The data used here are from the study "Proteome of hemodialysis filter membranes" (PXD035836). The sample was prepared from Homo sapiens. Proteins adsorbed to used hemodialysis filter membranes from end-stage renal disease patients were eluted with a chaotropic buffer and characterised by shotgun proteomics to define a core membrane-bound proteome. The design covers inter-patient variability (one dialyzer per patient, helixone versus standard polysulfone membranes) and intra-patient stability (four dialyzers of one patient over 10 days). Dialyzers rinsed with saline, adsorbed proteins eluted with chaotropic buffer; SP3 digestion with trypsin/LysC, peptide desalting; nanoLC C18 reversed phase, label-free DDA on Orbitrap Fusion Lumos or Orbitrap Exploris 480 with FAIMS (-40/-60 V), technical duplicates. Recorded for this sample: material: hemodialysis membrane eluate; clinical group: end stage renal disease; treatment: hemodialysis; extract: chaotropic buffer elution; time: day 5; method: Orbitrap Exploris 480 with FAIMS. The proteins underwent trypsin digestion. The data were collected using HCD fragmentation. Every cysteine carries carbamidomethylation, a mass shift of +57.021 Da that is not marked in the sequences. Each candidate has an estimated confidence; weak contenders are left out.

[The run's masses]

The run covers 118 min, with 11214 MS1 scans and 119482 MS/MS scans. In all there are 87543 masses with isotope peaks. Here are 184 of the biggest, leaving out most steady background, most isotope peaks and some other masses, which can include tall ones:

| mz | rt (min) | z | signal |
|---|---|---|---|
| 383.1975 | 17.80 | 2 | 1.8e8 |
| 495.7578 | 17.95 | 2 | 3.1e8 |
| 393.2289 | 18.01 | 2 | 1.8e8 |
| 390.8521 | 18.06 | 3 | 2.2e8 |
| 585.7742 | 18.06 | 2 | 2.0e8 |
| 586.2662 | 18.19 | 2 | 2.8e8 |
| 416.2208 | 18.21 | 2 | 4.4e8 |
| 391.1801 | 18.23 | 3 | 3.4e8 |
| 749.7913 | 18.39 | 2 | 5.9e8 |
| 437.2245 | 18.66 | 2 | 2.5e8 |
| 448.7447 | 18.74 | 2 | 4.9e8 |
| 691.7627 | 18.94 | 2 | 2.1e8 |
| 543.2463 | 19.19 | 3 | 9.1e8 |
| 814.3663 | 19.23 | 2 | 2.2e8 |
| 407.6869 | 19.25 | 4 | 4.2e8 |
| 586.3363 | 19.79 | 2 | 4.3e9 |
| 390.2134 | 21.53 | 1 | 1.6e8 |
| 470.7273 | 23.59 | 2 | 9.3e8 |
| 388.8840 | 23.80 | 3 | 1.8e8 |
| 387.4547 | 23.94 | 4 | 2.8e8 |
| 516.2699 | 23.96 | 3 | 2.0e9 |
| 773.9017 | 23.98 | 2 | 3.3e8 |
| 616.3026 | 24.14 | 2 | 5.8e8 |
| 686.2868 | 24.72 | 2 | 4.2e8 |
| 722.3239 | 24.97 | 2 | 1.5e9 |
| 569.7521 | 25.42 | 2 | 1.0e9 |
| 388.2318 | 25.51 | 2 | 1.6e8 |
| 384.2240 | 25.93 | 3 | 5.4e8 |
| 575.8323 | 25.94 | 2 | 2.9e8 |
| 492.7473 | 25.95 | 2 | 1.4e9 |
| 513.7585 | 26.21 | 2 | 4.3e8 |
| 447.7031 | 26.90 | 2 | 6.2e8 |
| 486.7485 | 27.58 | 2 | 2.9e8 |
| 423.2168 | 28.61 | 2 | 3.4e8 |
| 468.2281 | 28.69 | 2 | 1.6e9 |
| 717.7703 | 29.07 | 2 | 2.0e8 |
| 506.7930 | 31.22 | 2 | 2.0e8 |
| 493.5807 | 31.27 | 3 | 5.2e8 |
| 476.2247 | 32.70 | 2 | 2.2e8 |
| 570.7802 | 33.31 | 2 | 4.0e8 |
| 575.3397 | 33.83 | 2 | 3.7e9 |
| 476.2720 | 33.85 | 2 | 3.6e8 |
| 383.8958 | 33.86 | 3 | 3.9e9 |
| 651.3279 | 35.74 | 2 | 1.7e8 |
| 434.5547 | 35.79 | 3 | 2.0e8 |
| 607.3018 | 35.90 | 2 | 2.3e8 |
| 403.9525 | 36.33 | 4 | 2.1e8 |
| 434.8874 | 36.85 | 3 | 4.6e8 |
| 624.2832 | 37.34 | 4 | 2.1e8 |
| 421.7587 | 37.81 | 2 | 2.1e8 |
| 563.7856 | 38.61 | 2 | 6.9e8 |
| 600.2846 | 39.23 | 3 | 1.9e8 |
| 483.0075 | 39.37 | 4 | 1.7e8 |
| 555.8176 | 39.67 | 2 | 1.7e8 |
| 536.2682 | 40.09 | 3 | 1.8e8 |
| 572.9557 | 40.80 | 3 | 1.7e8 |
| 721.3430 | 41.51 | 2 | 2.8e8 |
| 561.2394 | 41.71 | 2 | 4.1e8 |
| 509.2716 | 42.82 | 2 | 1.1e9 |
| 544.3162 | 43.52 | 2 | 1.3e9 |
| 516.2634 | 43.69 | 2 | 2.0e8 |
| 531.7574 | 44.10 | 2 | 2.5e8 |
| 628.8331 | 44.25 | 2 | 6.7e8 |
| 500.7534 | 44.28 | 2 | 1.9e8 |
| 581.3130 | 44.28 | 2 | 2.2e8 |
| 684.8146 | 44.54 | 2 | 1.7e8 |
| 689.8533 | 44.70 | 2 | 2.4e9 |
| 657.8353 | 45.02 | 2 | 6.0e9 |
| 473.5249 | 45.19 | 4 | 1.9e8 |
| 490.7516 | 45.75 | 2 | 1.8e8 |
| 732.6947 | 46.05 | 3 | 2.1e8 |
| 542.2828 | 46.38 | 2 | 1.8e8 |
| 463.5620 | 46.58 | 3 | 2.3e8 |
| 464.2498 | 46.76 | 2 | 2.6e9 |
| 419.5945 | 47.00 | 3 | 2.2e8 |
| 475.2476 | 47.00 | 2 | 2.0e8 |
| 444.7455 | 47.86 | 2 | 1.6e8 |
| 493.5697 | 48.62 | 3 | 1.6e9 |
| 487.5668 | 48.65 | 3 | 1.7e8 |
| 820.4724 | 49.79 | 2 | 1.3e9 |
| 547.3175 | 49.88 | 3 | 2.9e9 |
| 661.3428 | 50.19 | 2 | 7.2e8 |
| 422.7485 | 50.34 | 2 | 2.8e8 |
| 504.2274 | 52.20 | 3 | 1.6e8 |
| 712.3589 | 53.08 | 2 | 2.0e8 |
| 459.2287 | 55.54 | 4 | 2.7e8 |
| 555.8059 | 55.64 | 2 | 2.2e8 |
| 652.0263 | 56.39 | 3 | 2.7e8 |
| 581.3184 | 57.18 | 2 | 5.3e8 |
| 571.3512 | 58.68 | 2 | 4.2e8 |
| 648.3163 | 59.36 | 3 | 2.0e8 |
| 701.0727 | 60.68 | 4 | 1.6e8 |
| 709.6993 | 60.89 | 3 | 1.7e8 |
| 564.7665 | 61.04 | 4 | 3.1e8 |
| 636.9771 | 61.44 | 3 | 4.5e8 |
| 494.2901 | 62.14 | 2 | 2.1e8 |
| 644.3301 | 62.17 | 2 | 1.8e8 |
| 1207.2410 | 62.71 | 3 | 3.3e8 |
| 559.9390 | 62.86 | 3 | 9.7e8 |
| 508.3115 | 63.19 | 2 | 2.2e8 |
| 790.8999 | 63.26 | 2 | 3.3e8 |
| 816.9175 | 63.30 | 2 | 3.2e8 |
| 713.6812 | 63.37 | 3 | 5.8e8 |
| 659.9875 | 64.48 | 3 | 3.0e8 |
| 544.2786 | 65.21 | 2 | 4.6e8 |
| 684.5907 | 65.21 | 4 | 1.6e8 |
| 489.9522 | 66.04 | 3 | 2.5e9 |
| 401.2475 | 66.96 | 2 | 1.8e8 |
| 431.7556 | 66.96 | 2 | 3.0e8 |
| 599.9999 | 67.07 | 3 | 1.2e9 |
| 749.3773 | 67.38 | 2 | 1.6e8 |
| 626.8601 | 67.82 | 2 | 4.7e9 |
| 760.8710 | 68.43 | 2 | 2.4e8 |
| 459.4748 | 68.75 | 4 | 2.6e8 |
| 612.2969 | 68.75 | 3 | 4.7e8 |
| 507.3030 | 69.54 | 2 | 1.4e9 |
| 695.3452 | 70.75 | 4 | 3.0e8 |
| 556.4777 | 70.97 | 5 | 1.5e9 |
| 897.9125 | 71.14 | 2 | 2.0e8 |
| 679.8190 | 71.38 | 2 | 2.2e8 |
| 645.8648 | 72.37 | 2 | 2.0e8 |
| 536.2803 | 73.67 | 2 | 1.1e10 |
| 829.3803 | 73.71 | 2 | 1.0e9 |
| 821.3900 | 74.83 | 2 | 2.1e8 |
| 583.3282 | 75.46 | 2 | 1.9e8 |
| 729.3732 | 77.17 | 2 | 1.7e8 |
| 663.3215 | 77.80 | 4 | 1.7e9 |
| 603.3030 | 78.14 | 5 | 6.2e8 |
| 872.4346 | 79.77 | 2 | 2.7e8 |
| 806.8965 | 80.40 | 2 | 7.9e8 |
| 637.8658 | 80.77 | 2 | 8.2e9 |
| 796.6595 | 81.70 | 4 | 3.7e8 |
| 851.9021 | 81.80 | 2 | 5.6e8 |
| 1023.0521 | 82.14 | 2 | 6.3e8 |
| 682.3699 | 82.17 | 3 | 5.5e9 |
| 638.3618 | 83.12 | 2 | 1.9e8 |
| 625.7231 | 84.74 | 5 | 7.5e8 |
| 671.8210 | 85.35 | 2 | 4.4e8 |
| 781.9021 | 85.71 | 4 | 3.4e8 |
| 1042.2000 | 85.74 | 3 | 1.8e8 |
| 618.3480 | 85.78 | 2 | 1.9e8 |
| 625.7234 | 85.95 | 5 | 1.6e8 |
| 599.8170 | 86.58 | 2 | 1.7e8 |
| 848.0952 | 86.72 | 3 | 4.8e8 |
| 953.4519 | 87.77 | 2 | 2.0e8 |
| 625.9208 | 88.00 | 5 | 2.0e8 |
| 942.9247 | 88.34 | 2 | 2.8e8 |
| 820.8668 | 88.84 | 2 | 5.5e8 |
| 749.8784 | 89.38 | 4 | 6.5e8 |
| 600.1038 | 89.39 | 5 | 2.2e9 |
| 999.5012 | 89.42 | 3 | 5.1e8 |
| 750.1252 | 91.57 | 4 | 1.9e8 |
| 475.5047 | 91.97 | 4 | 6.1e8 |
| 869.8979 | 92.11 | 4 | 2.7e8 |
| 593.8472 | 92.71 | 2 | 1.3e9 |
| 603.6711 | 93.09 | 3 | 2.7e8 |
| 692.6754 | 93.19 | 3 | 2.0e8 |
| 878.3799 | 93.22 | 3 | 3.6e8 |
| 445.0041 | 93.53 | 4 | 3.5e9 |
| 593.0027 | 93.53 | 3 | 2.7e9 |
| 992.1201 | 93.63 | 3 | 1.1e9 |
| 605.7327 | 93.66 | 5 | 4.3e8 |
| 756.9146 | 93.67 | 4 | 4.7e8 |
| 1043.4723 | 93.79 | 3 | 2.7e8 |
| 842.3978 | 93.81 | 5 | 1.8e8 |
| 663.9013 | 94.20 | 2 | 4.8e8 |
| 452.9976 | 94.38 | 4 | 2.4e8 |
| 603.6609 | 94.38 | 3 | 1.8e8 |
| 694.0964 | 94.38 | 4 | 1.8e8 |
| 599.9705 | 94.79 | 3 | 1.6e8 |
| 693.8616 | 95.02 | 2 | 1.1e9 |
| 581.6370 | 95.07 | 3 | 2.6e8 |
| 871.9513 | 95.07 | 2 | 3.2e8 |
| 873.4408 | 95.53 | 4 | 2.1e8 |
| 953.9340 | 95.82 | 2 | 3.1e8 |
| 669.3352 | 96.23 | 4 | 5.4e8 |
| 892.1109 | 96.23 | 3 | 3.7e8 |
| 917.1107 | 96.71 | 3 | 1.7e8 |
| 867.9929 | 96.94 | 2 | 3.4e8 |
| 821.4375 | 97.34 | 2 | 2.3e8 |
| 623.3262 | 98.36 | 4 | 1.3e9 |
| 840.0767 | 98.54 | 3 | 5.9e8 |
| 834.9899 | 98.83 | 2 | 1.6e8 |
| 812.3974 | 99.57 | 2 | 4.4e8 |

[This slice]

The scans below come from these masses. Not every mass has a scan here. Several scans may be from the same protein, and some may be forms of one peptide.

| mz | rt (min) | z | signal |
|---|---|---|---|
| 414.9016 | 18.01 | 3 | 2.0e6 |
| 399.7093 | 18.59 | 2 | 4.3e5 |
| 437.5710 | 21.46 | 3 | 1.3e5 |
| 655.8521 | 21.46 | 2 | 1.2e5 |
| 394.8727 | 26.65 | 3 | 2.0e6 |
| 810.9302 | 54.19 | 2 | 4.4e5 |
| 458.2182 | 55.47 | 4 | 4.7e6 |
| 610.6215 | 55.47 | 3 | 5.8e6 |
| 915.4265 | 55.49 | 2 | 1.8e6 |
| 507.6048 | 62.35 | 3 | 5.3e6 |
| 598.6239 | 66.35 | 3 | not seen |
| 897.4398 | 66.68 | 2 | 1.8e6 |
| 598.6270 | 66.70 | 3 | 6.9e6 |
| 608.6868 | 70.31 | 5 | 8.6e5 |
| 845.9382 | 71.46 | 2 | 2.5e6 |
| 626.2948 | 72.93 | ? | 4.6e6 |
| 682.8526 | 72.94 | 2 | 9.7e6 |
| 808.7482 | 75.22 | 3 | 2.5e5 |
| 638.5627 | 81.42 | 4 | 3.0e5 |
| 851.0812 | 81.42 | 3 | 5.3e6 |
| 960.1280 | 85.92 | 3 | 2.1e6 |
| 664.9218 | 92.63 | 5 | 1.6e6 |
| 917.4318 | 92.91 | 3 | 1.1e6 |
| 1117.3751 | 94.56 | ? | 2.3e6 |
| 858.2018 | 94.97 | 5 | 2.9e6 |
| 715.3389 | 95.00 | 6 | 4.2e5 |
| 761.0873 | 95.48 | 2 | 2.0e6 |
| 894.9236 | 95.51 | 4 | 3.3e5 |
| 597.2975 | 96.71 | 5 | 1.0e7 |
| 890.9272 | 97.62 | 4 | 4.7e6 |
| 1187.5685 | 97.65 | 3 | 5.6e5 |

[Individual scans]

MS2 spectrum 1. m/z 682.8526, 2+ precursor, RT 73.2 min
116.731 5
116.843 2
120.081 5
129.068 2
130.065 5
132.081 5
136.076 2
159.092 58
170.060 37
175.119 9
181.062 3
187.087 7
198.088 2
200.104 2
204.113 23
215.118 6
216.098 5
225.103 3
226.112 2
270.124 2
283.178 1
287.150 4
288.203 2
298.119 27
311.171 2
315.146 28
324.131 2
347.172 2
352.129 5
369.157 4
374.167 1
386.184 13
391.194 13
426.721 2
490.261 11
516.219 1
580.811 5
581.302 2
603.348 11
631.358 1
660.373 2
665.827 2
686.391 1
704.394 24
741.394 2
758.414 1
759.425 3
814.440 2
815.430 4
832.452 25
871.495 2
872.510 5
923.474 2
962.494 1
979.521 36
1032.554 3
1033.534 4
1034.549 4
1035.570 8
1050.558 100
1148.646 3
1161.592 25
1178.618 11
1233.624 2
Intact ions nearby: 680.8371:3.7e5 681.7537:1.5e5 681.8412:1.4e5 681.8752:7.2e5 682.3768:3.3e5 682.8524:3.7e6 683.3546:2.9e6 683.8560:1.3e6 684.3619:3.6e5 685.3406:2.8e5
Ion assignments: 1050.56 [y9]; 159.09 [Imm-W]; 979.52 [y8]; 315.15 [b2]; 298.12 [b2-NH3]; 832.45 [y7]; 1161.59 [y10-NH3]; 704.39 [y6]; 386.18 [b3]; 391.19 [y3]; 1178.62 [y10]; 490.26 [y4]; 603.35 [y5]; 175.12 [y1]; 120.08 [Imm-F]; 580.81 [y10-H2O++]; 369.16 [b3-NH3]; 815.43 [y7-NH3]; 1033.53 [y9-NH3]; 287.15 [a2]; 1032.55 [y9-H2O]; 347.17 [int(QAF)]; 581.30 [y10-NH3++]; 814.44 [y7-H2O]; 200.10 [int(QA)]; 374.17 [y3-NH3]; 516.22 [b4-NH3]; 962.49 [y8-NH3]
Best match: WQAFQTLVSER
Confidence: 0.99
Close rivals: -

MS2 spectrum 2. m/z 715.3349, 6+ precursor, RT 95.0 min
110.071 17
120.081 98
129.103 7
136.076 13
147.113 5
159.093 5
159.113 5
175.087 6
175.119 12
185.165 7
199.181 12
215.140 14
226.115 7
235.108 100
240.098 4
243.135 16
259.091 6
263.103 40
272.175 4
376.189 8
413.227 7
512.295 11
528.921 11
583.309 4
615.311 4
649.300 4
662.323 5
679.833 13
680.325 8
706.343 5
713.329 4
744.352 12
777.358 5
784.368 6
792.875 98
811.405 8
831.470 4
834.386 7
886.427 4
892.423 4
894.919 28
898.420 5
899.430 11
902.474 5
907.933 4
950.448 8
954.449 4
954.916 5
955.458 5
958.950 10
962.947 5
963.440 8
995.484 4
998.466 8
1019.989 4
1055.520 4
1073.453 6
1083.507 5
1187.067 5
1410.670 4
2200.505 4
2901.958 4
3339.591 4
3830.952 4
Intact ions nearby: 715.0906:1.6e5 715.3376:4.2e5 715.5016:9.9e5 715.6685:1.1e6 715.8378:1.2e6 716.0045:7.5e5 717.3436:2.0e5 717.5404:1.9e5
Ion assignments: 235.11 [a2]; 792.88 [y13++]; 120.08 [Imm-F]; 263.10 [b2]; 894.92 [y15++]; 110.07 [Imm-H]; 243.14 [int(LE)]; 215.14 [int(LE-CO)]; 679.83 [y11++]; 744.35 [y12++]; 175.12 [y1]; 528.92 [y13+++]; 512.30 [y4]; 958.95 [y16++]; 950.45 [y16-NH3++]; 376.19 [b3]; 811.41 [y7]; 413.23 [y3]; 784.37 [y13-NH3++]; 1187.07 [y20++]; 615.31 [y10++]
Best match: DFLEELEESRGVMEHLEQQAQGFPEEFRDSPDVTHR
Confidence: 0.90
Close rivals: -

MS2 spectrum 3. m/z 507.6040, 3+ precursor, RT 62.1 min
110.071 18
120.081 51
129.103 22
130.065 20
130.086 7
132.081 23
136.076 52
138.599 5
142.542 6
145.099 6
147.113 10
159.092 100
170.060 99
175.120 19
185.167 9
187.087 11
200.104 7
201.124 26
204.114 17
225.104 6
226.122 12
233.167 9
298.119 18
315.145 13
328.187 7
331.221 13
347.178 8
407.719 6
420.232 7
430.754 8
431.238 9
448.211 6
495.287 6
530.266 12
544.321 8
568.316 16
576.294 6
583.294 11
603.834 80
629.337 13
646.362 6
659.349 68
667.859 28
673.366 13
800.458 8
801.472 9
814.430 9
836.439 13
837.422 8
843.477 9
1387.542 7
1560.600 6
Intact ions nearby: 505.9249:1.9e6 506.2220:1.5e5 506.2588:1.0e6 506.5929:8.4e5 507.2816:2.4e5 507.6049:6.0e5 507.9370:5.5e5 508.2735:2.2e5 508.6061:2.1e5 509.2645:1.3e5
Relative to scan 1, the neutral mass is about 156.10 Da heavier. The peaks in common include that scan's b2 and y1. Moved by the same mass: scan 1's y4 to 646.36 (y5 here).
Ion assignments: 159.09 [Imm-W]; 603.83 [y10++]; 659.35 [y11-NH3++]; 120.08 [Imm-F]; 667.86 [y11++]; 175.12 [y1]; 298.12 [b2-NH3]; 568.32 [y9++]; 629.34 [y5-NH3]; 331.22 [y2]; 315.15 [b2]; 530.27 [y4-NH3]; 843.48 [y7-NH3]; 430.75 [y7++]; 200.10 [int(QA)]; 646.36 [y5]
Best match: WQAFQTLVSERR
Confidence: 0.99
Close rivals: -

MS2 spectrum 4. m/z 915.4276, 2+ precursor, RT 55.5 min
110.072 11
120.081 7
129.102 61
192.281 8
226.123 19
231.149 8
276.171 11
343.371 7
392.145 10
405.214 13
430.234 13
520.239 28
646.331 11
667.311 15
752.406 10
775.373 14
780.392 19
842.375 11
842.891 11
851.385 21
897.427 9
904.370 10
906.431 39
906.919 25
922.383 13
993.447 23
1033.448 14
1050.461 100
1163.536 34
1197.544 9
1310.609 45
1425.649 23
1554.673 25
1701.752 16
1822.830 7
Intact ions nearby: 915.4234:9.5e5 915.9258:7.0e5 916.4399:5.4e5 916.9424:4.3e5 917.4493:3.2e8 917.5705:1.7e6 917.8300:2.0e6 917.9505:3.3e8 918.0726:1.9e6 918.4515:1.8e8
Ion assignments: 1050.46 [y9]; 129.10 [y1-H2O]; 1310.61 [y11]; 906.43 [precursor-H2O++]; 1163.54 [y10]; 520.24 [b4]; 1554.67 [y13]; 906.92 [precursor-NH3++]; 1425.65 [y12]; 993.45 [y8]; 851.39 [y14++]; 780.39 [b6]; 1701.75 [y14]; 667.31 [b5]; 1033.45 [y9-NH3]; 775.37 [y6]; 405.21 [b3]; 646.33 [y5]; 842.38 [b14++]; 276.17 [b2]; 392.15 [int(FED)]; 120.08 [Imm-F]
Best match: KFEDFLGSMENNRDK
Confidence: 0.99
Close rivals: -

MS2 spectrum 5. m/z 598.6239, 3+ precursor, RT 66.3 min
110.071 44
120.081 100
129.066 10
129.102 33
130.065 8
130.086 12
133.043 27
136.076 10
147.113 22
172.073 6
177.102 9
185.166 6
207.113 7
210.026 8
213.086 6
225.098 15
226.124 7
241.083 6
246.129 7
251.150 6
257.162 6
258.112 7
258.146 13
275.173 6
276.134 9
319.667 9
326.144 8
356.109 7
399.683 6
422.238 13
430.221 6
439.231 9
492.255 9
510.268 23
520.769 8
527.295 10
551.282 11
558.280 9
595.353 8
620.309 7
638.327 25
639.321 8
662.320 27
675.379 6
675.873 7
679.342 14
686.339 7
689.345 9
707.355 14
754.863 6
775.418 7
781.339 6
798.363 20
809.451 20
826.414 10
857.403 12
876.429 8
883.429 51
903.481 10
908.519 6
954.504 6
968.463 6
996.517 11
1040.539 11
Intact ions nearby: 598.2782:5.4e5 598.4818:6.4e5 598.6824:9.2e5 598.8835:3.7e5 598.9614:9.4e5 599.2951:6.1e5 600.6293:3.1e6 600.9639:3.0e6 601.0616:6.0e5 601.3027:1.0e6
Ion assignments: 120.08 [Imm-F]; 883.43 [y7]; 110.07 [Imm-H]; 129.10 [y1-H2O]; 662.32 [y5-NH3]; 133.04 [Imm-C(cam)]; 638.33 [b6]; 510.27 [b5]; 147.11 [y1]; 798.36 [b7]; 225.10 [b2]; 679.34 [y5]; 422.24 [y3]; 258.15 [y2-NH3]; 130.09 [y1-NH3]; 996.52 [y8]; 551.28 [y4]; 826.41 [y6]; 492.26 [b5-H2O]; 276.13 [int(FQ)]; 439.23 [b4]; 319.67 [b6++]; 326.14 [b3]; 275.17 [y2]; 781.34 [b7-NH3]; 399.68 [b7++]; 968.46 [b9]; 257.16 [y2-H2O]
Best match: SHTLAQCLGFQEFQK
Confidence: 0.99
Close rivals: -

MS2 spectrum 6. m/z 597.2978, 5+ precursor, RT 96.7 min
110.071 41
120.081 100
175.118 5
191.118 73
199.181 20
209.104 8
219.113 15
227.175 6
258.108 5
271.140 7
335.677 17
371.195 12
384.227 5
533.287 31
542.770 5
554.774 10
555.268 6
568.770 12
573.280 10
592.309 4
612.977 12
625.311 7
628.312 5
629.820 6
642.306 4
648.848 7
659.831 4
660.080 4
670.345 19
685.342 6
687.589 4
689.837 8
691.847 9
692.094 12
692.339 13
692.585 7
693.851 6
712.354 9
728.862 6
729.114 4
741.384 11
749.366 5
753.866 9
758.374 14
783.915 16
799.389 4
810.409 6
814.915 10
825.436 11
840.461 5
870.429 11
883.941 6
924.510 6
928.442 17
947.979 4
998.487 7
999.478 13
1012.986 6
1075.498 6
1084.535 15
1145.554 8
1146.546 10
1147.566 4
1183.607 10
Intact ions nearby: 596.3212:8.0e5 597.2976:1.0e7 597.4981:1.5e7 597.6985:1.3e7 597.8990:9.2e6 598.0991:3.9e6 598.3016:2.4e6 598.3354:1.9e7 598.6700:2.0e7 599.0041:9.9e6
Ion assignments: 120.08 [Imm-F]; 191.12 [a2]; 110.07 [Imm-H]; 533.29 [y5]; 670.35 [y6]; 335.68 [y6++]; 219.11 [b2]; 758.37 [y13++]; 371.20 [y7++]; 612.98 [y16+++]; 870.43 [y8]; 741.38 [y7]; 814.92 [y14++]; 573.28 [y10++]; 1146.55 [b10]; 209.10 [int(AH)]; 1145.55 [y10]; 998.49 [y9]; 685.34 [y12-NH3++]; 629.82 [y11++]; 693.85 [y12++]; 749.37 [y13-H2O++]; 258.11 [int(EQ)]; 175.12 [y1]
Best match: AFEDELRGLDAHLEQIFQEAHGMVAR
Confidence: 0.99
Close rivals: -

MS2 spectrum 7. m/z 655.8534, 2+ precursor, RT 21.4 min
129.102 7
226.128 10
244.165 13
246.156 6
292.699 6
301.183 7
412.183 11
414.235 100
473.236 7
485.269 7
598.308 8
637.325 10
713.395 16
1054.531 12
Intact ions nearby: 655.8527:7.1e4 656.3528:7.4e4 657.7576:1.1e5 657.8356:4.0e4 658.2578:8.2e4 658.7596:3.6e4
Ion assignments: 713.40 [y6]; 1054.53 [y9]; 598.31 [b5]; 246.16 [y2]
Best match: KQFGHPQIEAR
Confidence: 0.90
Close rivals: -

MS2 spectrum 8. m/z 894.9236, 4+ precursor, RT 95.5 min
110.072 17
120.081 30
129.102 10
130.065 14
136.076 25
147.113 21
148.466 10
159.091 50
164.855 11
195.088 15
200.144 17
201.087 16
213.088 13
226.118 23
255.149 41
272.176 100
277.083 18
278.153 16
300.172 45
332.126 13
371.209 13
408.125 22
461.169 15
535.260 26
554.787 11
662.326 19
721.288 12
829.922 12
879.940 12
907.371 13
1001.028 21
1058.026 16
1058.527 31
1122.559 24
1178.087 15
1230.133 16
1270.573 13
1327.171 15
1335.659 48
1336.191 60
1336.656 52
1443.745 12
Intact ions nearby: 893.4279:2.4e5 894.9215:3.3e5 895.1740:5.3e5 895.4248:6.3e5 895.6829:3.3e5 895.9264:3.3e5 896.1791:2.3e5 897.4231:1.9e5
Ion assignments: 272.18 [a2]; 159.09 [Imm-W]; 1335.66 [y22++]; 300.17 [b2]; 1058.53 [y17++ iso1]; 120.08 [Imm-F]; 535.26 [y4]; 1122.56 [y18++]; 408.13 [int(MEM(+15.99))]; 147.11 [y1]; 110.07 [Imm-H]; 201.09 [int(AE)]; 278.15 [y2]; 1058.03 [y17++]; 461.17 [int(AEME)]; 213.09 [int(PD)]; 907.37 [b7]; 332.13 [int(AEM)]; 371.21 [b3]; 829.92 [y13++]; 129.10 [y1-H2O]
Best match: WLAEMEM(+15.99)PDTLEDLEVVQHRFDILDQEMK
Confidence: 0.45
Close rivals: WLAEM(+15.99)EMPDTLEDLEVVQHRFDILDQEMK (confidence 0.45)
Localization is not certain.

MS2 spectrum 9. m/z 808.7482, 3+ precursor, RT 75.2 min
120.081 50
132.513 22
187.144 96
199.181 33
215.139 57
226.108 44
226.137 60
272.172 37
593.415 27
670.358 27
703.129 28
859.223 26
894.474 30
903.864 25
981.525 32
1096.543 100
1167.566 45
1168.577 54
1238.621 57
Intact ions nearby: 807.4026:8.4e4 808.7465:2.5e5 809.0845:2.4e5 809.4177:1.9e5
Ion assignments: 1096.54 [y10]; 187.14 [a2]; 215.14 [b2]; 1238.62 [y12]; 1168.58 [y11 iso1]; 1167.57 [y11]; 272.17 [y2]; 981.53 [y9]; 894.47 [y8]; 670.36 [b6-H2O]
Best match: TLMTQIDGVNLAAN(+0.98)SLVESGHPR
Confidence: 0.90
Close rivals: -

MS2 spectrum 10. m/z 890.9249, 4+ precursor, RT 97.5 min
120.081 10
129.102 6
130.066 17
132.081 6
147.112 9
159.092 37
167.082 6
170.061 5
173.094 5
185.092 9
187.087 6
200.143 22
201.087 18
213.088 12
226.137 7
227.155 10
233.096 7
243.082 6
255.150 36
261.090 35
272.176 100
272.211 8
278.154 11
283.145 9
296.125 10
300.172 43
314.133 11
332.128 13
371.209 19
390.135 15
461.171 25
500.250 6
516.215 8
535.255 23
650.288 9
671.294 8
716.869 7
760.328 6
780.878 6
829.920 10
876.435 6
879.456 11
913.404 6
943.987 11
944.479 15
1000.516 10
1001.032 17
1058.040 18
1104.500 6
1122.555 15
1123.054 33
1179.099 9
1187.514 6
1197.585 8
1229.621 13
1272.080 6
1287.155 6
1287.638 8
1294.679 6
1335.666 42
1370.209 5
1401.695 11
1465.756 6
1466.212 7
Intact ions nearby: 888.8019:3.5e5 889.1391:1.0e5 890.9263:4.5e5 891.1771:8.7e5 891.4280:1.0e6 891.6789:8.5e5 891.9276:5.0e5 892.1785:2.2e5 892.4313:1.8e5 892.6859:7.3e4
Ion assignments: 272.18 [a2]; 300.17 [b2]; 1335.67 [y22++]; 159.09 [Imm-W]; 261.09 [int(EM)]; 1123.05 [y18++ iso1]; 461.17 [int(AEME)]; 535.26 [y4]; 371.21 [b3]; 1058.04 [y17++]; 201.09 [int(AE)]; 1122.56 [y18++]; 390.14 [int(EME)]; 1229.62 [y20++]; 332.13 [int(AEM)]; 213.09 [int(PD)]; 879.46 [y14++]; 314.13 [int(PDT)]; 943.99 [y15++]; 278.15 [y2]; 296.13 [int(PDT-H2O)]; 1000.52 [y16++]; 120.08 [Imm-F]; 829.92 [y13++]; 1179.10 [y19++]; 650.29 [y5]; 185.09 [int(PD-CO)]; 147.11 [y1]; 671.29 [int(PDTLED)]; 233.10 [int(EM-CO)]; 243.08 [int(EM-H2O)]; 500.25 [b4]; 876.44 [y7]; 129.10 [y1-H2O]; 760.33 [b6]; 1287.16 [y21++]; 173.09 [int(AE-CO)]
Best match: WLAEMEMPDTLEDLEVVQHRFDILDQEMK
Confidence: 0.99
Close rivals: -

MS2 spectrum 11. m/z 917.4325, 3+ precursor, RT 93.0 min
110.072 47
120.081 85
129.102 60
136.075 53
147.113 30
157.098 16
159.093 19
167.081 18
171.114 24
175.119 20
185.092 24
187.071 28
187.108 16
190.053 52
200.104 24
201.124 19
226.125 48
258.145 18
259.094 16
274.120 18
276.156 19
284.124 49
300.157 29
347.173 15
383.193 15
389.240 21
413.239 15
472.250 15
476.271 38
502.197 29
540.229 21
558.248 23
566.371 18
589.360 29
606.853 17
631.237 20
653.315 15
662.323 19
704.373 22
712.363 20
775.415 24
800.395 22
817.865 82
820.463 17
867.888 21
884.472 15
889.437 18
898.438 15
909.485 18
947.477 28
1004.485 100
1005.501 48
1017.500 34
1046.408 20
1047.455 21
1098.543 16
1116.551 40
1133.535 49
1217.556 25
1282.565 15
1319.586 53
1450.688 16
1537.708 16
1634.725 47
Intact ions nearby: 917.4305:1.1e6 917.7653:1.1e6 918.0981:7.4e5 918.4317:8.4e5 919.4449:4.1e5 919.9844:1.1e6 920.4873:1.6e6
Ion assignments: 1004.49 [y10]; 120.08 [Imm-F]; 817.87 [y16++]; 129.10 [y1-H2O]; 1319.59 [y13]; 1133.54 [y11]; 1634.73 [y16]; 1116.55 [b10]; 476.27 [y4]; 1017.50 [b9]; 147.11 [y1]; 502.20 [int(PSMGE)]; 589.36 [y5]; 300.16 [int(ELG)]; 187.07 [int(GE)]; 947.48 [y9]; 200.10 [int(AQ)]; 185.09 [int(PS)]; 171.11 [int(LG)]; 775.42 [y7]; 558.25 [b5]; 704.37 [y6]; 800.40 [b7-H2O]; 389.24 [y3]; 540.23 [b5-H2O]; 631.24 [int(PSMGEE)]; 201.12 [int(LS)]; 276.16 [y2]; 889.44 [b8]; 167.08 [int(PS-H2O)]; 258.15 [y2-H2O]; 1098.54 [b10-H2O]; 157.10 [int(PS-CO)]; 259.09 [b2]; 653.32 [b6-H2O]; 347.17 [int(FAQ)]; 413.24 [int(LGEL)]
Best match: EELGELFAQVPSMGEEGGDADLSIEK
Confidence: 0.99
Close rivals: -

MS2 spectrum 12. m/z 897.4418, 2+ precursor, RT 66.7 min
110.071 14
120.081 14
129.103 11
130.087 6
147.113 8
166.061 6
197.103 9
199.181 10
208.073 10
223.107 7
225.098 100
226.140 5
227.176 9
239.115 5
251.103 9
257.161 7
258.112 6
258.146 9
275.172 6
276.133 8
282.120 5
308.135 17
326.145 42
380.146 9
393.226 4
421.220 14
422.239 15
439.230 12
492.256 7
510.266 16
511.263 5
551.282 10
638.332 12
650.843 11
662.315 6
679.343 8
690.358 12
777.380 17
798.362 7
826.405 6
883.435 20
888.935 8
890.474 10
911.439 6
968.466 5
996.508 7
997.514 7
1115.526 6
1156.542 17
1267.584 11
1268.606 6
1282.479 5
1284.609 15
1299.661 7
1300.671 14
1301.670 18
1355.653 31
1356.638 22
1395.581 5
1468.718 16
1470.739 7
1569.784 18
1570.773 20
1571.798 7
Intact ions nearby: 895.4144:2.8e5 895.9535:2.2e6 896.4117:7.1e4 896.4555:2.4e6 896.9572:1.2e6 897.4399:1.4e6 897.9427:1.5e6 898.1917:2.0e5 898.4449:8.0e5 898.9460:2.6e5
The same neutral mass as scan 5, in a different charge state and at about the same time. Shared peaks include that scan's y1, y2, y3, y4, y5, y6, y7 and y8.
Ion assignments: 225.10 [b2]; 326.15 [b3]; 1355.65 [y11]; 883.44 [y7]; 1569.78 [y13]; 308.14 [b3-H2O]; 1156.54 [y9]; 1468.72 [y12]; 510.27 [b5]; 422.24 [y3]; 1284.61 [y10]; 110.07 [Imm-H]; 421.22 [b4-H2O]; 120.08 [Imm-F]; 638.33 [b6]; 439.23 [b4]; 129.10 [y1-H2O]; 1267.58 [y10-NH3]; 551.28 [y4]; 258.15 [y2-NH3]; 197.10 [a2]; 888.94 [precursor-NH3++]; 147.11 [y1]; 679.34 [y5]; 276.13 [int(FQ)]; 997.51 [y8 iso1]; 257.16 [y2-H2O]; 996.51 [y8]; 798.36 [b7]; 492.26 [b5-H2O]; 275.17 [y2]; 911.44 [b8]; 1115.53 [b10]; 130.09 [y1-NH3]; 662.32 [y5-NH3]; 826.41 [y6]; 968.47 [b9]; 239.12 [int(HT)]
Best match: SHTLAQCLGFQEFQK
Confidence: 0.99
Close rivals: -

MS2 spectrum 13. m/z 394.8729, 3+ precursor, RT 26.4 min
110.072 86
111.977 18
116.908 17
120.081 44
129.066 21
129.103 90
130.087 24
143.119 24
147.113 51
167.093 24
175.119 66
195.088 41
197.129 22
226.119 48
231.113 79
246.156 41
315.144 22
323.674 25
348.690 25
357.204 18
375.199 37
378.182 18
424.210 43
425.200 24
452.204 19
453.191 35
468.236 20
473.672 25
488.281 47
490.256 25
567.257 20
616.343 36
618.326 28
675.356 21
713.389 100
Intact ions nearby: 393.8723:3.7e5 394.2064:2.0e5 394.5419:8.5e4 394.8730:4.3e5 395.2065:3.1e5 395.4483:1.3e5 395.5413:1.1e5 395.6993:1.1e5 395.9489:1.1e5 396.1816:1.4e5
Ion assignments: 713.39 [y6]; 110.07 [Imm-H]; 175.12 [y1]; 226.12 [int(PQ)]; 488.28 [y4]; 120.08 [Imm-F]; 246.16 [y2]; 195.09 [int(GH)]; 375.20 [y3]; 616.34 [y5]; 453.19 [b4-NH3]; 348.69 [y6-NH3++]; 167.09 [int(GH-CO)]; 315.14 [b3-H2O]; 567.26 [b5]; 452.20 [b4-H2O]; 357.20 [y6++]
Best match: QFGHPQIEAR
Confidence: 0.99
Close rivals: -

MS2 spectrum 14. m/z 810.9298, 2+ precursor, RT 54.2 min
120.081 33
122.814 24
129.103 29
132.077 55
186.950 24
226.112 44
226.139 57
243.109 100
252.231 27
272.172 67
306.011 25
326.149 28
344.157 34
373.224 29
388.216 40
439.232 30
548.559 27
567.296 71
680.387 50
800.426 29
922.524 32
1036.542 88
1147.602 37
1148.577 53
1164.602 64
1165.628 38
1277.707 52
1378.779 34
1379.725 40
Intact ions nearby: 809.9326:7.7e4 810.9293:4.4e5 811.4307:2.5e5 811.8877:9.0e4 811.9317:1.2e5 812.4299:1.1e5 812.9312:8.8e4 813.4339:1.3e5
Ion assignments: 243.11 [b2]; 1036.54 [y9]; 567.30 [y5]; 272.17 [y2]; 1164.60 [y10]; 1277.71 [y11]; 680.39 [y6]; 1147.60 [y10-NH3]; 344.16 [b3]; 922.52 [y8]; 439.23 [b4-H2O]; 373.22 [y3]; 326.15 [b3-H2O]
Best match: NQTLQNEILGHTPR
Confidence: 0.99
Close rivals: -

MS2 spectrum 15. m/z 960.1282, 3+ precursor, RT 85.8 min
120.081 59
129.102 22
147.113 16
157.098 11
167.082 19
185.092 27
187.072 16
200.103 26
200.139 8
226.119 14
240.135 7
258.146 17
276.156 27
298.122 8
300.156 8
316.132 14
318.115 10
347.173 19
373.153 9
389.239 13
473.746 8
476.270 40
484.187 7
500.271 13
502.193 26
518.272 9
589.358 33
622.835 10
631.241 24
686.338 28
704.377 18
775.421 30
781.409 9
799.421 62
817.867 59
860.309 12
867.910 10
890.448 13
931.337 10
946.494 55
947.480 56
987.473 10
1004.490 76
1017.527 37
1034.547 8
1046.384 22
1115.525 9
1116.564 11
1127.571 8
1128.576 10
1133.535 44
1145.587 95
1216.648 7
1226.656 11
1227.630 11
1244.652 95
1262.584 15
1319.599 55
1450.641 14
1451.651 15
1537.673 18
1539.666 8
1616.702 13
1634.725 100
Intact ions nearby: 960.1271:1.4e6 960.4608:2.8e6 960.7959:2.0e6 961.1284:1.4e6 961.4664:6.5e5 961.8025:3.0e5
Compared with scan 11, this peptide measures about 128.09 Da heavier. Shared peaks include that scan's y4, y5, y7, y10, y11, y13, y16 and y16++. Moved by the same mass: scan 11's b5 to 686.34 (b6 here), b8 to 1017.53 (b9 here), b9 to 1145.59 (b10 here), b10 to 1244.65 (b11 here).
Ion assignments: 1634.73 [y16]; 1145.59 [b10]; 1244.65 [b11]; 1004.49 [y10]; 799.42 [b7]; 817.87 [y16++]; 120.08 [Imm-F]; 1319.60 [y13]; 946.49 [b8]; 1133.54 [y11]; 476.27 [y4]; 1017.53 [b9]; 589.36 [y5]; 775.42 [y7]; 686.34 [b6]; 185.09 [b3-H2O++]; 276.16 [y2]; 200.10 [int(AQ)]; 631.24 [int(PSMGEE)]; 129.10 [y1-H2O]; 347.17 [int(FAQ)]; 1537.67 [y15]; 258.15 [b2]; 187.07 [int(GE)]; 147.11 [y1]; 1451.65 [y14 iso1]; 1262.58 [y12]; 1450.64 [y14]; 316.13 [int(PSM)]; 389.24 [y3]; 500.27 [b4]; 1616.70 [y16-H2O]; 890.45 [y8]; 1227.63 [b11-NH3]; 987.47 [y10-NH3]; 622.84 [b11++]; 318.12 [int(MGE)]; 1128.58 [b10-H2O iso1]; 1115.53 [y11-H2O]; 781.41 [b7-H2O]; 373.15 [int(PSMG)]; 298.12 [int(PSM-H2O)]; 1127.57 [b10-H2O]; 300.16 [int(ELG)]; 473.75 [b8++]; 240.14 [b2-H2O]
Best match: KEELGELFAQVPSMGEEGGDADLSIEK
Confidence: 0.99
Close rivals: -

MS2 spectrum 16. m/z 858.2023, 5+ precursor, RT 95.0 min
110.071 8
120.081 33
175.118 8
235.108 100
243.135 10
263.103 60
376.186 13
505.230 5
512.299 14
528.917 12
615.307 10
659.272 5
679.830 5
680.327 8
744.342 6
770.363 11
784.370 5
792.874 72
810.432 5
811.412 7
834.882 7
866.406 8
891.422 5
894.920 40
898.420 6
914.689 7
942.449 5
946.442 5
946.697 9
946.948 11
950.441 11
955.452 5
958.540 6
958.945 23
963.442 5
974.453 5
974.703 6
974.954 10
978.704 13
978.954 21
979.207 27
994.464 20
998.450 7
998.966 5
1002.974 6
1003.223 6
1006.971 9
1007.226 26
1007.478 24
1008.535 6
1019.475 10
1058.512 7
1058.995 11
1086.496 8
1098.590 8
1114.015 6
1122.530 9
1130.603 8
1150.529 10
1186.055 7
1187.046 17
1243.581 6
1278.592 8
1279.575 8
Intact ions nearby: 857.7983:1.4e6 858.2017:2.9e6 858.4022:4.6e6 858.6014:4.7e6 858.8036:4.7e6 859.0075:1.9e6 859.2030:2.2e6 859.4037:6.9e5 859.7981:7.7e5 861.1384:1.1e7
The same neutral mass as scan 2, in a different charge state and at about the same time. Shared peaks include scan 2's y10++, y11++, y12++, y13++, y13+++, y15++, y16++ and y20++.
Ion assignments: 235.11 [a2]; 792.87 [y13++]; 263.10 [b2]; 894.92 [y15++]; 120.08 [Imm-F]; 958.95 [y16++]; 994.46 [y17++]; 1187.05 [y20++]; 512.30 [y4]; 376.19 [b3]; 528.92 [y13+++]; 950.44 [y16-NH3++]; 243.14 [int(LE)]; 615.31 [y10++]; 1150.53 [b19++]; 1122.53 [y19++]; 175.12 [y1]; 866.41 [y14++]; 110.07 [Imm-H]; 1086.50 [b18++]; 680.33 [y11++ iso1]; 1278.59 [b22++]; 1058.51 [y18++]; 1186.06 [b20++]; 811.41 [y7]; 1243.58 [y21++]; 744.34 [y12++]; 1114.02 [y19-NH3++]; 505.23 [b4]; 679.83 [y11++]; 784.37 [y13-NH3++]
Best match: DFLEELEESRGVMEHLEQQAQGFPEEFRDSPDVTHR
Confidence: 0.99
Close rivals: -

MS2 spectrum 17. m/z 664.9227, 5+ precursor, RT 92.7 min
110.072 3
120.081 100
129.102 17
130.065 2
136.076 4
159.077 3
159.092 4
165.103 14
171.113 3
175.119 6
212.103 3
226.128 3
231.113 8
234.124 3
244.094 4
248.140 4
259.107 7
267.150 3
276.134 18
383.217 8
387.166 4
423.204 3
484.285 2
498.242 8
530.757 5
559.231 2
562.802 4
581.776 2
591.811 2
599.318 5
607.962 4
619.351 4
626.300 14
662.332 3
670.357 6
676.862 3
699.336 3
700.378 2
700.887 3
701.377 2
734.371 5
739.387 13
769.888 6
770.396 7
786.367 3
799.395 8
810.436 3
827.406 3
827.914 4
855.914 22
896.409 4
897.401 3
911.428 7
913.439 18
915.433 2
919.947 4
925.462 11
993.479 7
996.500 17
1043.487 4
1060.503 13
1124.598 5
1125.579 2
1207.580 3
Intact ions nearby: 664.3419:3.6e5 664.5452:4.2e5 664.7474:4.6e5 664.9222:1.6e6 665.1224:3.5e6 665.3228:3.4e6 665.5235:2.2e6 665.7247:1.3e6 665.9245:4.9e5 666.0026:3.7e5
Ion assignments: 120.08 [Imm-F]; 855.91 [y15++]; 276.13 [int(FQ)]; 913.44 [b8]; 996.50 [y8]; 626.30 [y5]; 1060.50 [b9]; 739.39 [y6]; 925.46 [y7]; 498.24 [y4]; 383.22 [y3]; 799.40 [b7]; 911.43 [y16-NH3++]; 993.48 [y17++]; 770.40 [y13++ iso1]; 769.89 [y13++]; 175.12 [y1]; 670.36 [b6]; 599.32 [b5]; 530.76 [b9++]; 734.37 [y12++]; 1124.60 [y9]; 919.95 [y16++]; 248.14 [int(FQ-CO)]; 619.35 [y10++]; 159.09 [Imm-W]; 896.41 [b8-NH3]; 1043.49 [b9-NH3]; 244.09 [int(QD)]; 827.91 [y14++ iso1]; 562.80 [y9++]; 110.07 [Imm-H]; 1207.58 [b10]; 827.41 [y14++]; 423.20 [int(FFQ)]; 676.86 [y11++]; 484.29 [b4]
Best match: KNLQDAENFFQFQGDADDLKAWLQDAHR
Confidence: 0.99
Close rivals: -

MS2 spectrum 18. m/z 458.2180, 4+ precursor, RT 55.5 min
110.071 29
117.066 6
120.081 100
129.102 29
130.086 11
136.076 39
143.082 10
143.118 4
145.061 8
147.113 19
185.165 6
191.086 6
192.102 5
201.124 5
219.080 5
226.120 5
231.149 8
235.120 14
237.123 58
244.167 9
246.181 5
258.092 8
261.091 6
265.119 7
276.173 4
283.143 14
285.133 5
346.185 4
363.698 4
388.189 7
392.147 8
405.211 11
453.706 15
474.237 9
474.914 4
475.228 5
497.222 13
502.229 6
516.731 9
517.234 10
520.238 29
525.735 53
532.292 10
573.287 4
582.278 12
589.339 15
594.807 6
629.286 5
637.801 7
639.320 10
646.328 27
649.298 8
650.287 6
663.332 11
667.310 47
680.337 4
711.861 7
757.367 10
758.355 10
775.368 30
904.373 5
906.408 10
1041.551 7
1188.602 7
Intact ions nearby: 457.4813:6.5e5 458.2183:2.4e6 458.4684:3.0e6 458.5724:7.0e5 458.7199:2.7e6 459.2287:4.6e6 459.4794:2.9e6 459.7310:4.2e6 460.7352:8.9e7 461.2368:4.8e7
The same neutral mass as scan 4, in a different charge state and at about the same time. Recurring here: that scan's b2, b3, b4, b5, y5 and y6.
Ion assignments: 120.08 [Imm-F]; 525.74 [y9++]; 667.31 [b5]; 775.37 [y6]; 129.10 [y1-H2O]; 520.24 [b4]; 646.33 [y5]; 147.11 [y1]; 453.71 [y7++]; 497.22 [y8++]; 582.28 [y10++]; 130.09 [y1-NH3]; 405.21 [b3]; 757.37 [y6-H2O]; 906.41 [y7]; 517.23 [y9-H2O++ iso1]; 516.73 [y9-H2O++]; 649.30 [b5-H2O]; 392.15 [int(FED)]; 145.06 [int(GS)]; 388.19 [y6++]; 117.07 [int(GS-CO)]; 650.29 [b5-NH3]; 502.23 [b4-H2O]; 261.09 [int(ME)]; 191.09 [int(SM-CO)]; 219.08 [int(SM)]; 276.17 [b2]
Best match: KFEDFLGSMENNRDK
Confidence: 0.99
Close rivals: -

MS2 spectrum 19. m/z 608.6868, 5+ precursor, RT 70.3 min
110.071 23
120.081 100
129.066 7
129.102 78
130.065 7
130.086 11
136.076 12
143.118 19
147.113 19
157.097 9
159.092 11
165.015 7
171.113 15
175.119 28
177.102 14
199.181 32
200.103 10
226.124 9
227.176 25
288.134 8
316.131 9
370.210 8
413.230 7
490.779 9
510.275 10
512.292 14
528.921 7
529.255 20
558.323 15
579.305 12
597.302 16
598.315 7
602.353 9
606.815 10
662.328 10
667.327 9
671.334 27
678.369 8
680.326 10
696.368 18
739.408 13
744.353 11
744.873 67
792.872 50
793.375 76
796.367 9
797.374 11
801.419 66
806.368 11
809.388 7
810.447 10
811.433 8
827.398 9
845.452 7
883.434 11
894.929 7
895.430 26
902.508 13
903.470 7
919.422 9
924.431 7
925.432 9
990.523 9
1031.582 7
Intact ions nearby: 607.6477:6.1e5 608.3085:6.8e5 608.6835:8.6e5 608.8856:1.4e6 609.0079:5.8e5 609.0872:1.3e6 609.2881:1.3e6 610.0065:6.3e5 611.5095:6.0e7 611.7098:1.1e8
Compared with scan 2, this peptide measures about 1247.57 Da lighter. Shared peaks include that scan's y1, y3, y4, y12++, y13++, y13+++ and y15++.
Ion assignments: 120.08 [Imm-F]; 129.10 [a2]; 793.38 [y13++ iso1]; 792.87 [y13++]; 175.12 [y1]; 110.07 [Imm-H]; 512.29 [y4]; 744.35 [y12++]; 667.33 [b6]; 157.10 [b2]; 796.37 [b7]; 288.13 [b3]; 924.43 [b8]; 413.23 [y3]; 528.92 [y13+++]; 894.93 [y15++]
Best match: GVMEHLEQQAQGFPEEFRDSPDVTHR
Confidence: 0.90
Close rivals: -

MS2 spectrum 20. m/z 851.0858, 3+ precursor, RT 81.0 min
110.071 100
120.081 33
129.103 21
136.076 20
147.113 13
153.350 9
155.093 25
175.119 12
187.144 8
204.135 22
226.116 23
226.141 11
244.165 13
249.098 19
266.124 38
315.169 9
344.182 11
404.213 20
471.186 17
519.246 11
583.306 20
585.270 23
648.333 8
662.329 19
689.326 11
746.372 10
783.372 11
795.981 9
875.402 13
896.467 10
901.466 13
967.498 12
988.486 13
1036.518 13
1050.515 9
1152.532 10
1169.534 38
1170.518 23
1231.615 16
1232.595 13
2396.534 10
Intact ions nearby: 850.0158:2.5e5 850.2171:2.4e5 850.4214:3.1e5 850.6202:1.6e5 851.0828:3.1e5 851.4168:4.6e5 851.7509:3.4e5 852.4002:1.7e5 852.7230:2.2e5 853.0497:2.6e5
Ion assignments: 110.07 [Imm-H]; 266.12 [b2]; 120.08 [Imm-F]; 204.14 [y2]; 129.10 [y1-H2O]; 404.21 [y4]; 583.31 [b5]; 249.10 [b2-NH3]; 1231.62 [y11]; 1036.52 [b10-H2O]; 147.11 [y1]; 988.49 [y9]; 875.40 [y8]; 967.50 [b9]; 519.25 [y5]; 783.37 [b7]; 689.33 [b13++]; 896.47 [b8]; 746.37 [y7]; 315.17 [y3-H2O]
Best match: HQAFVAELASHEGWLENIDAEGK
Confidence: 0.90
Close rivals: -

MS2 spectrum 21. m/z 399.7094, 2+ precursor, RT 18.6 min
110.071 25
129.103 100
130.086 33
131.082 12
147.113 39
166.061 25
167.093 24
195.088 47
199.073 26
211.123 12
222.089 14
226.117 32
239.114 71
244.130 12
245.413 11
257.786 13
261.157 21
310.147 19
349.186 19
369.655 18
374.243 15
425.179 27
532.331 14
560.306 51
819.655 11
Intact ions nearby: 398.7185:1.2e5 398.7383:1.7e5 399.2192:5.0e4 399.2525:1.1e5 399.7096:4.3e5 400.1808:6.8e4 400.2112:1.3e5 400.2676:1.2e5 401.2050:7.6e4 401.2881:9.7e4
Ion assignments: 129.10 [y1-H2O]; 239.11 [b2]; 560.31 [y5]; 147.11 [y1]; 130.09 [y1-NH3]; 425.18 [b4]; 110.07 [Imm-H]; 261.16 [y2]; 310.15 [b3]; 349.19 [y6++]; 374.24 [y3]; 244.13 [y2-NH3]; 211.12 [a2]
Best match: THADLNK
Confidence: 0.99
Close rivals: -

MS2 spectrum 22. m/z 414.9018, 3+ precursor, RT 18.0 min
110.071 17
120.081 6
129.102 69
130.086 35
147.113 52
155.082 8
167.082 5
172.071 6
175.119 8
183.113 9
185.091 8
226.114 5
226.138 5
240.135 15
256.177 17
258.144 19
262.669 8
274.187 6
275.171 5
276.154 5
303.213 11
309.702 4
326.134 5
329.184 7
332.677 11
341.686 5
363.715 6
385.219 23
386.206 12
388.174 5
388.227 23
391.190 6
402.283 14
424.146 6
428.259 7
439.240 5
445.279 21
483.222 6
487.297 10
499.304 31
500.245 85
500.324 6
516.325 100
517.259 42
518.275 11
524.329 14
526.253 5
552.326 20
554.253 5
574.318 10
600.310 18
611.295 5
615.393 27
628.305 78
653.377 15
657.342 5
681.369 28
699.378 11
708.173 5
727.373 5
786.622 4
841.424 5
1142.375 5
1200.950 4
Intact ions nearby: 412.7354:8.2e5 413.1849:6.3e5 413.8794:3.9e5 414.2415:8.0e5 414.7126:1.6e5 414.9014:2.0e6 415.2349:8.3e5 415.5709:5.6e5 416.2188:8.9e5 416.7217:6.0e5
Ion assignments: 516.33 [y4]; 500.25 [b4]; 628.31 [b5]; 129.10 [y1-H2O]; 147.11 [y1]; 130.09 [y1-NH3]; 499.30 [y4-NH3]; 615.39 [y5]; 385.22 [b3]; 600.31 [a5]; 256.18 [b2]; 402.28 [y3]; 303.21 [y2]; 699.38 [a6]; 363.72 [y6-NH3++]; 120.08 [b2-NH3++]; 483.22 [b4-NH3]; 841.42 [b7]; 727.37 [b6]
Best match: RVEDQVNVRK
Confidence: 0.99
Close rivals: -

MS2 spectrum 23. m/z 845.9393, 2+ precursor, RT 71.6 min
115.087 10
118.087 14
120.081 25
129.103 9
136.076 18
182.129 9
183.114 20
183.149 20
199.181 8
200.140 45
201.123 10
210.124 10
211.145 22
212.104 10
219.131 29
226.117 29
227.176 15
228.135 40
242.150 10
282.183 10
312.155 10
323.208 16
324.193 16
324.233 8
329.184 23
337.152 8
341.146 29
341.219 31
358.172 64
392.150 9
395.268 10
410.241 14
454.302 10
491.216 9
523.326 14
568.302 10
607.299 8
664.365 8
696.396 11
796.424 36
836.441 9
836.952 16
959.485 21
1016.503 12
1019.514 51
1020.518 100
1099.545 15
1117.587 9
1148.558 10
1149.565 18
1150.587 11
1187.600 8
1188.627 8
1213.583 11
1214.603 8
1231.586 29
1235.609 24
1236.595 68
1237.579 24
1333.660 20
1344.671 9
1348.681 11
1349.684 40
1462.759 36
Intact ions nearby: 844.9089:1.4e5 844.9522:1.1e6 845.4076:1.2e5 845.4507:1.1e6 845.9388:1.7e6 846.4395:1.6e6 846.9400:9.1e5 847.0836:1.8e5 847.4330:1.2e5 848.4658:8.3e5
Ion assignments: 358.17 [int(AQSA)]; 796.42 [b8]; 219.13 [y2]; 1231.59 [b12]; 329.18 [y3-H2O]; 211.15 [b2]; 959.49 [b9]; 183.15 [a2]; 136.08 [Imm-Y]; 1099.55 [b11-H2O]; 118.09 [y1]; 410.24 [int(PLAQ)]; 523.33 [b5]; 1016.50 [b10]; 1213.58 [b12-H2O]; 282.18 [int(PLA)]; 201.12 [y2-H2O]; 395.27 [b4]; 1344.67 [b13]; 664.37 [b7-NH3]; 324.23 [b3]
Best match: LPLAQSADYGTNLQTV
Confidence: 0.99
Close rivals: -

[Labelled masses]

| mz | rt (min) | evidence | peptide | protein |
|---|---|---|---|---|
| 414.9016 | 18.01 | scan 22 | RVEDQVNVRK | SPTB |
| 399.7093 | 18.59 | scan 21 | THADLNK | SPTB |
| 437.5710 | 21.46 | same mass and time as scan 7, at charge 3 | KQFGHPQIEAR | SPTB |
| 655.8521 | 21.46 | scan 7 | KQFGHPQIEAR | SPTB |
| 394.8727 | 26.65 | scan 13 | QFGHPQIEAR | SPTB |
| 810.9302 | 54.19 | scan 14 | NQTLQNEILGHTPR | SPTB |
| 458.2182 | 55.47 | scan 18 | KFEDFLGSMENNRDK | SPTB |
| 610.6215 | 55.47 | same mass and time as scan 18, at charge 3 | KFEDFLGSMENNRDK | SPTB |
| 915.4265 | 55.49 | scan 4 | KFEDFLGSMENNRDK | SPTB |
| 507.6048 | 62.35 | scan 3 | WQAFQTLVSERR | SPTB |
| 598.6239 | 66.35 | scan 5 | SHTLAQCLGFQEFQK | SPTB |
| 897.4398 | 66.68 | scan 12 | SHTLAQCLGFQEFQK | SPTB |
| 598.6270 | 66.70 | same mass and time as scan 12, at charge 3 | SHTLAQCLGFQEFQK | SPTB |
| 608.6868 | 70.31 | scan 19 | GVMEHLEQQAQGFPEEFRDSPDVTHR | SPTB |
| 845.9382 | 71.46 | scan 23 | LPLAQSADYGTNLQTV | SPTB |
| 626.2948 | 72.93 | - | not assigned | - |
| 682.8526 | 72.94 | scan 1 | WQAFQTLVSER | SPTB |
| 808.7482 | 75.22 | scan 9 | TLMTQIDGVNLAAN(+0.98)SLVESGHPR | SPTB |
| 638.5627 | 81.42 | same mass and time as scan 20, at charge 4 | HQAFVAELASHEGWLENIDAEGK | SPTB |
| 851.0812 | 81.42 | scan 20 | HQAFVAELASHEGWLENIDAEGK | SPTB |
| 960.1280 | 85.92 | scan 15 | KEELGELFAQVPSMGEEGGDADLSIEK | SPTB |
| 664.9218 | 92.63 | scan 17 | KNLQDAENFFQFQGDADDLKAWLQDAHR | SPTB |
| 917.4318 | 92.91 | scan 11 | EELGELFAQVPSMGEEGGDADLSIEK | SPTB |
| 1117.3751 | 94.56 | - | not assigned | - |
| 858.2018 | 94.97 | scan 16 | DFLEELEESRGVMEHLEQQAQGFPEEFRDSPDVTHR | SPTB |
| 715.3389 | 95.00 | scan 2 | DFLEELEESRGVMEHLEQQAQGFPEEFRDSPDVTHR | SPTB |
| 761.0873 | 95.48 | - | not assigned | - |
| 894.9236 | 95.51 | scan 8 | WLAEMEM(+15.99)PDTLEDLEVVQHRFDILDQEMK (site uncertain) | SPTB |
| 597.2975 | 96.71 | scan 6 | AFEDELRGLDAHLEQIFQEAHGMVAR | SPTB |
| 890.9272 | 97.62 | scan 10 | WLAEMEMPDTLEDLEVVQHRFDILDQEMK | SPTB |
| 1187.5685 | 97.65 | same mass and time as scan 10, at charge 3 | WLAEMEMPDTLEDLEVVQHRFDILDQEMK | SPTB |

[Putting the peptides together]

- Scans 1, 2, 3, 4, 5, 6, 7, 8, 9, 10, 11, 12, 13, 14, 15, 16, 17, 18, 19, 20, 21, 22 and 23: 19 peptides of Spectrin beta chain, erythrocytic (SPTB, P11277). These scans cover residues 681-717, 737-764, 787-822, 870-921, 936-947, 1161-1175, 1209-1223, 1315-1337, 1387-1393, 1423-1458, 1498-1513 and 1520-1533 of its 2137 residues.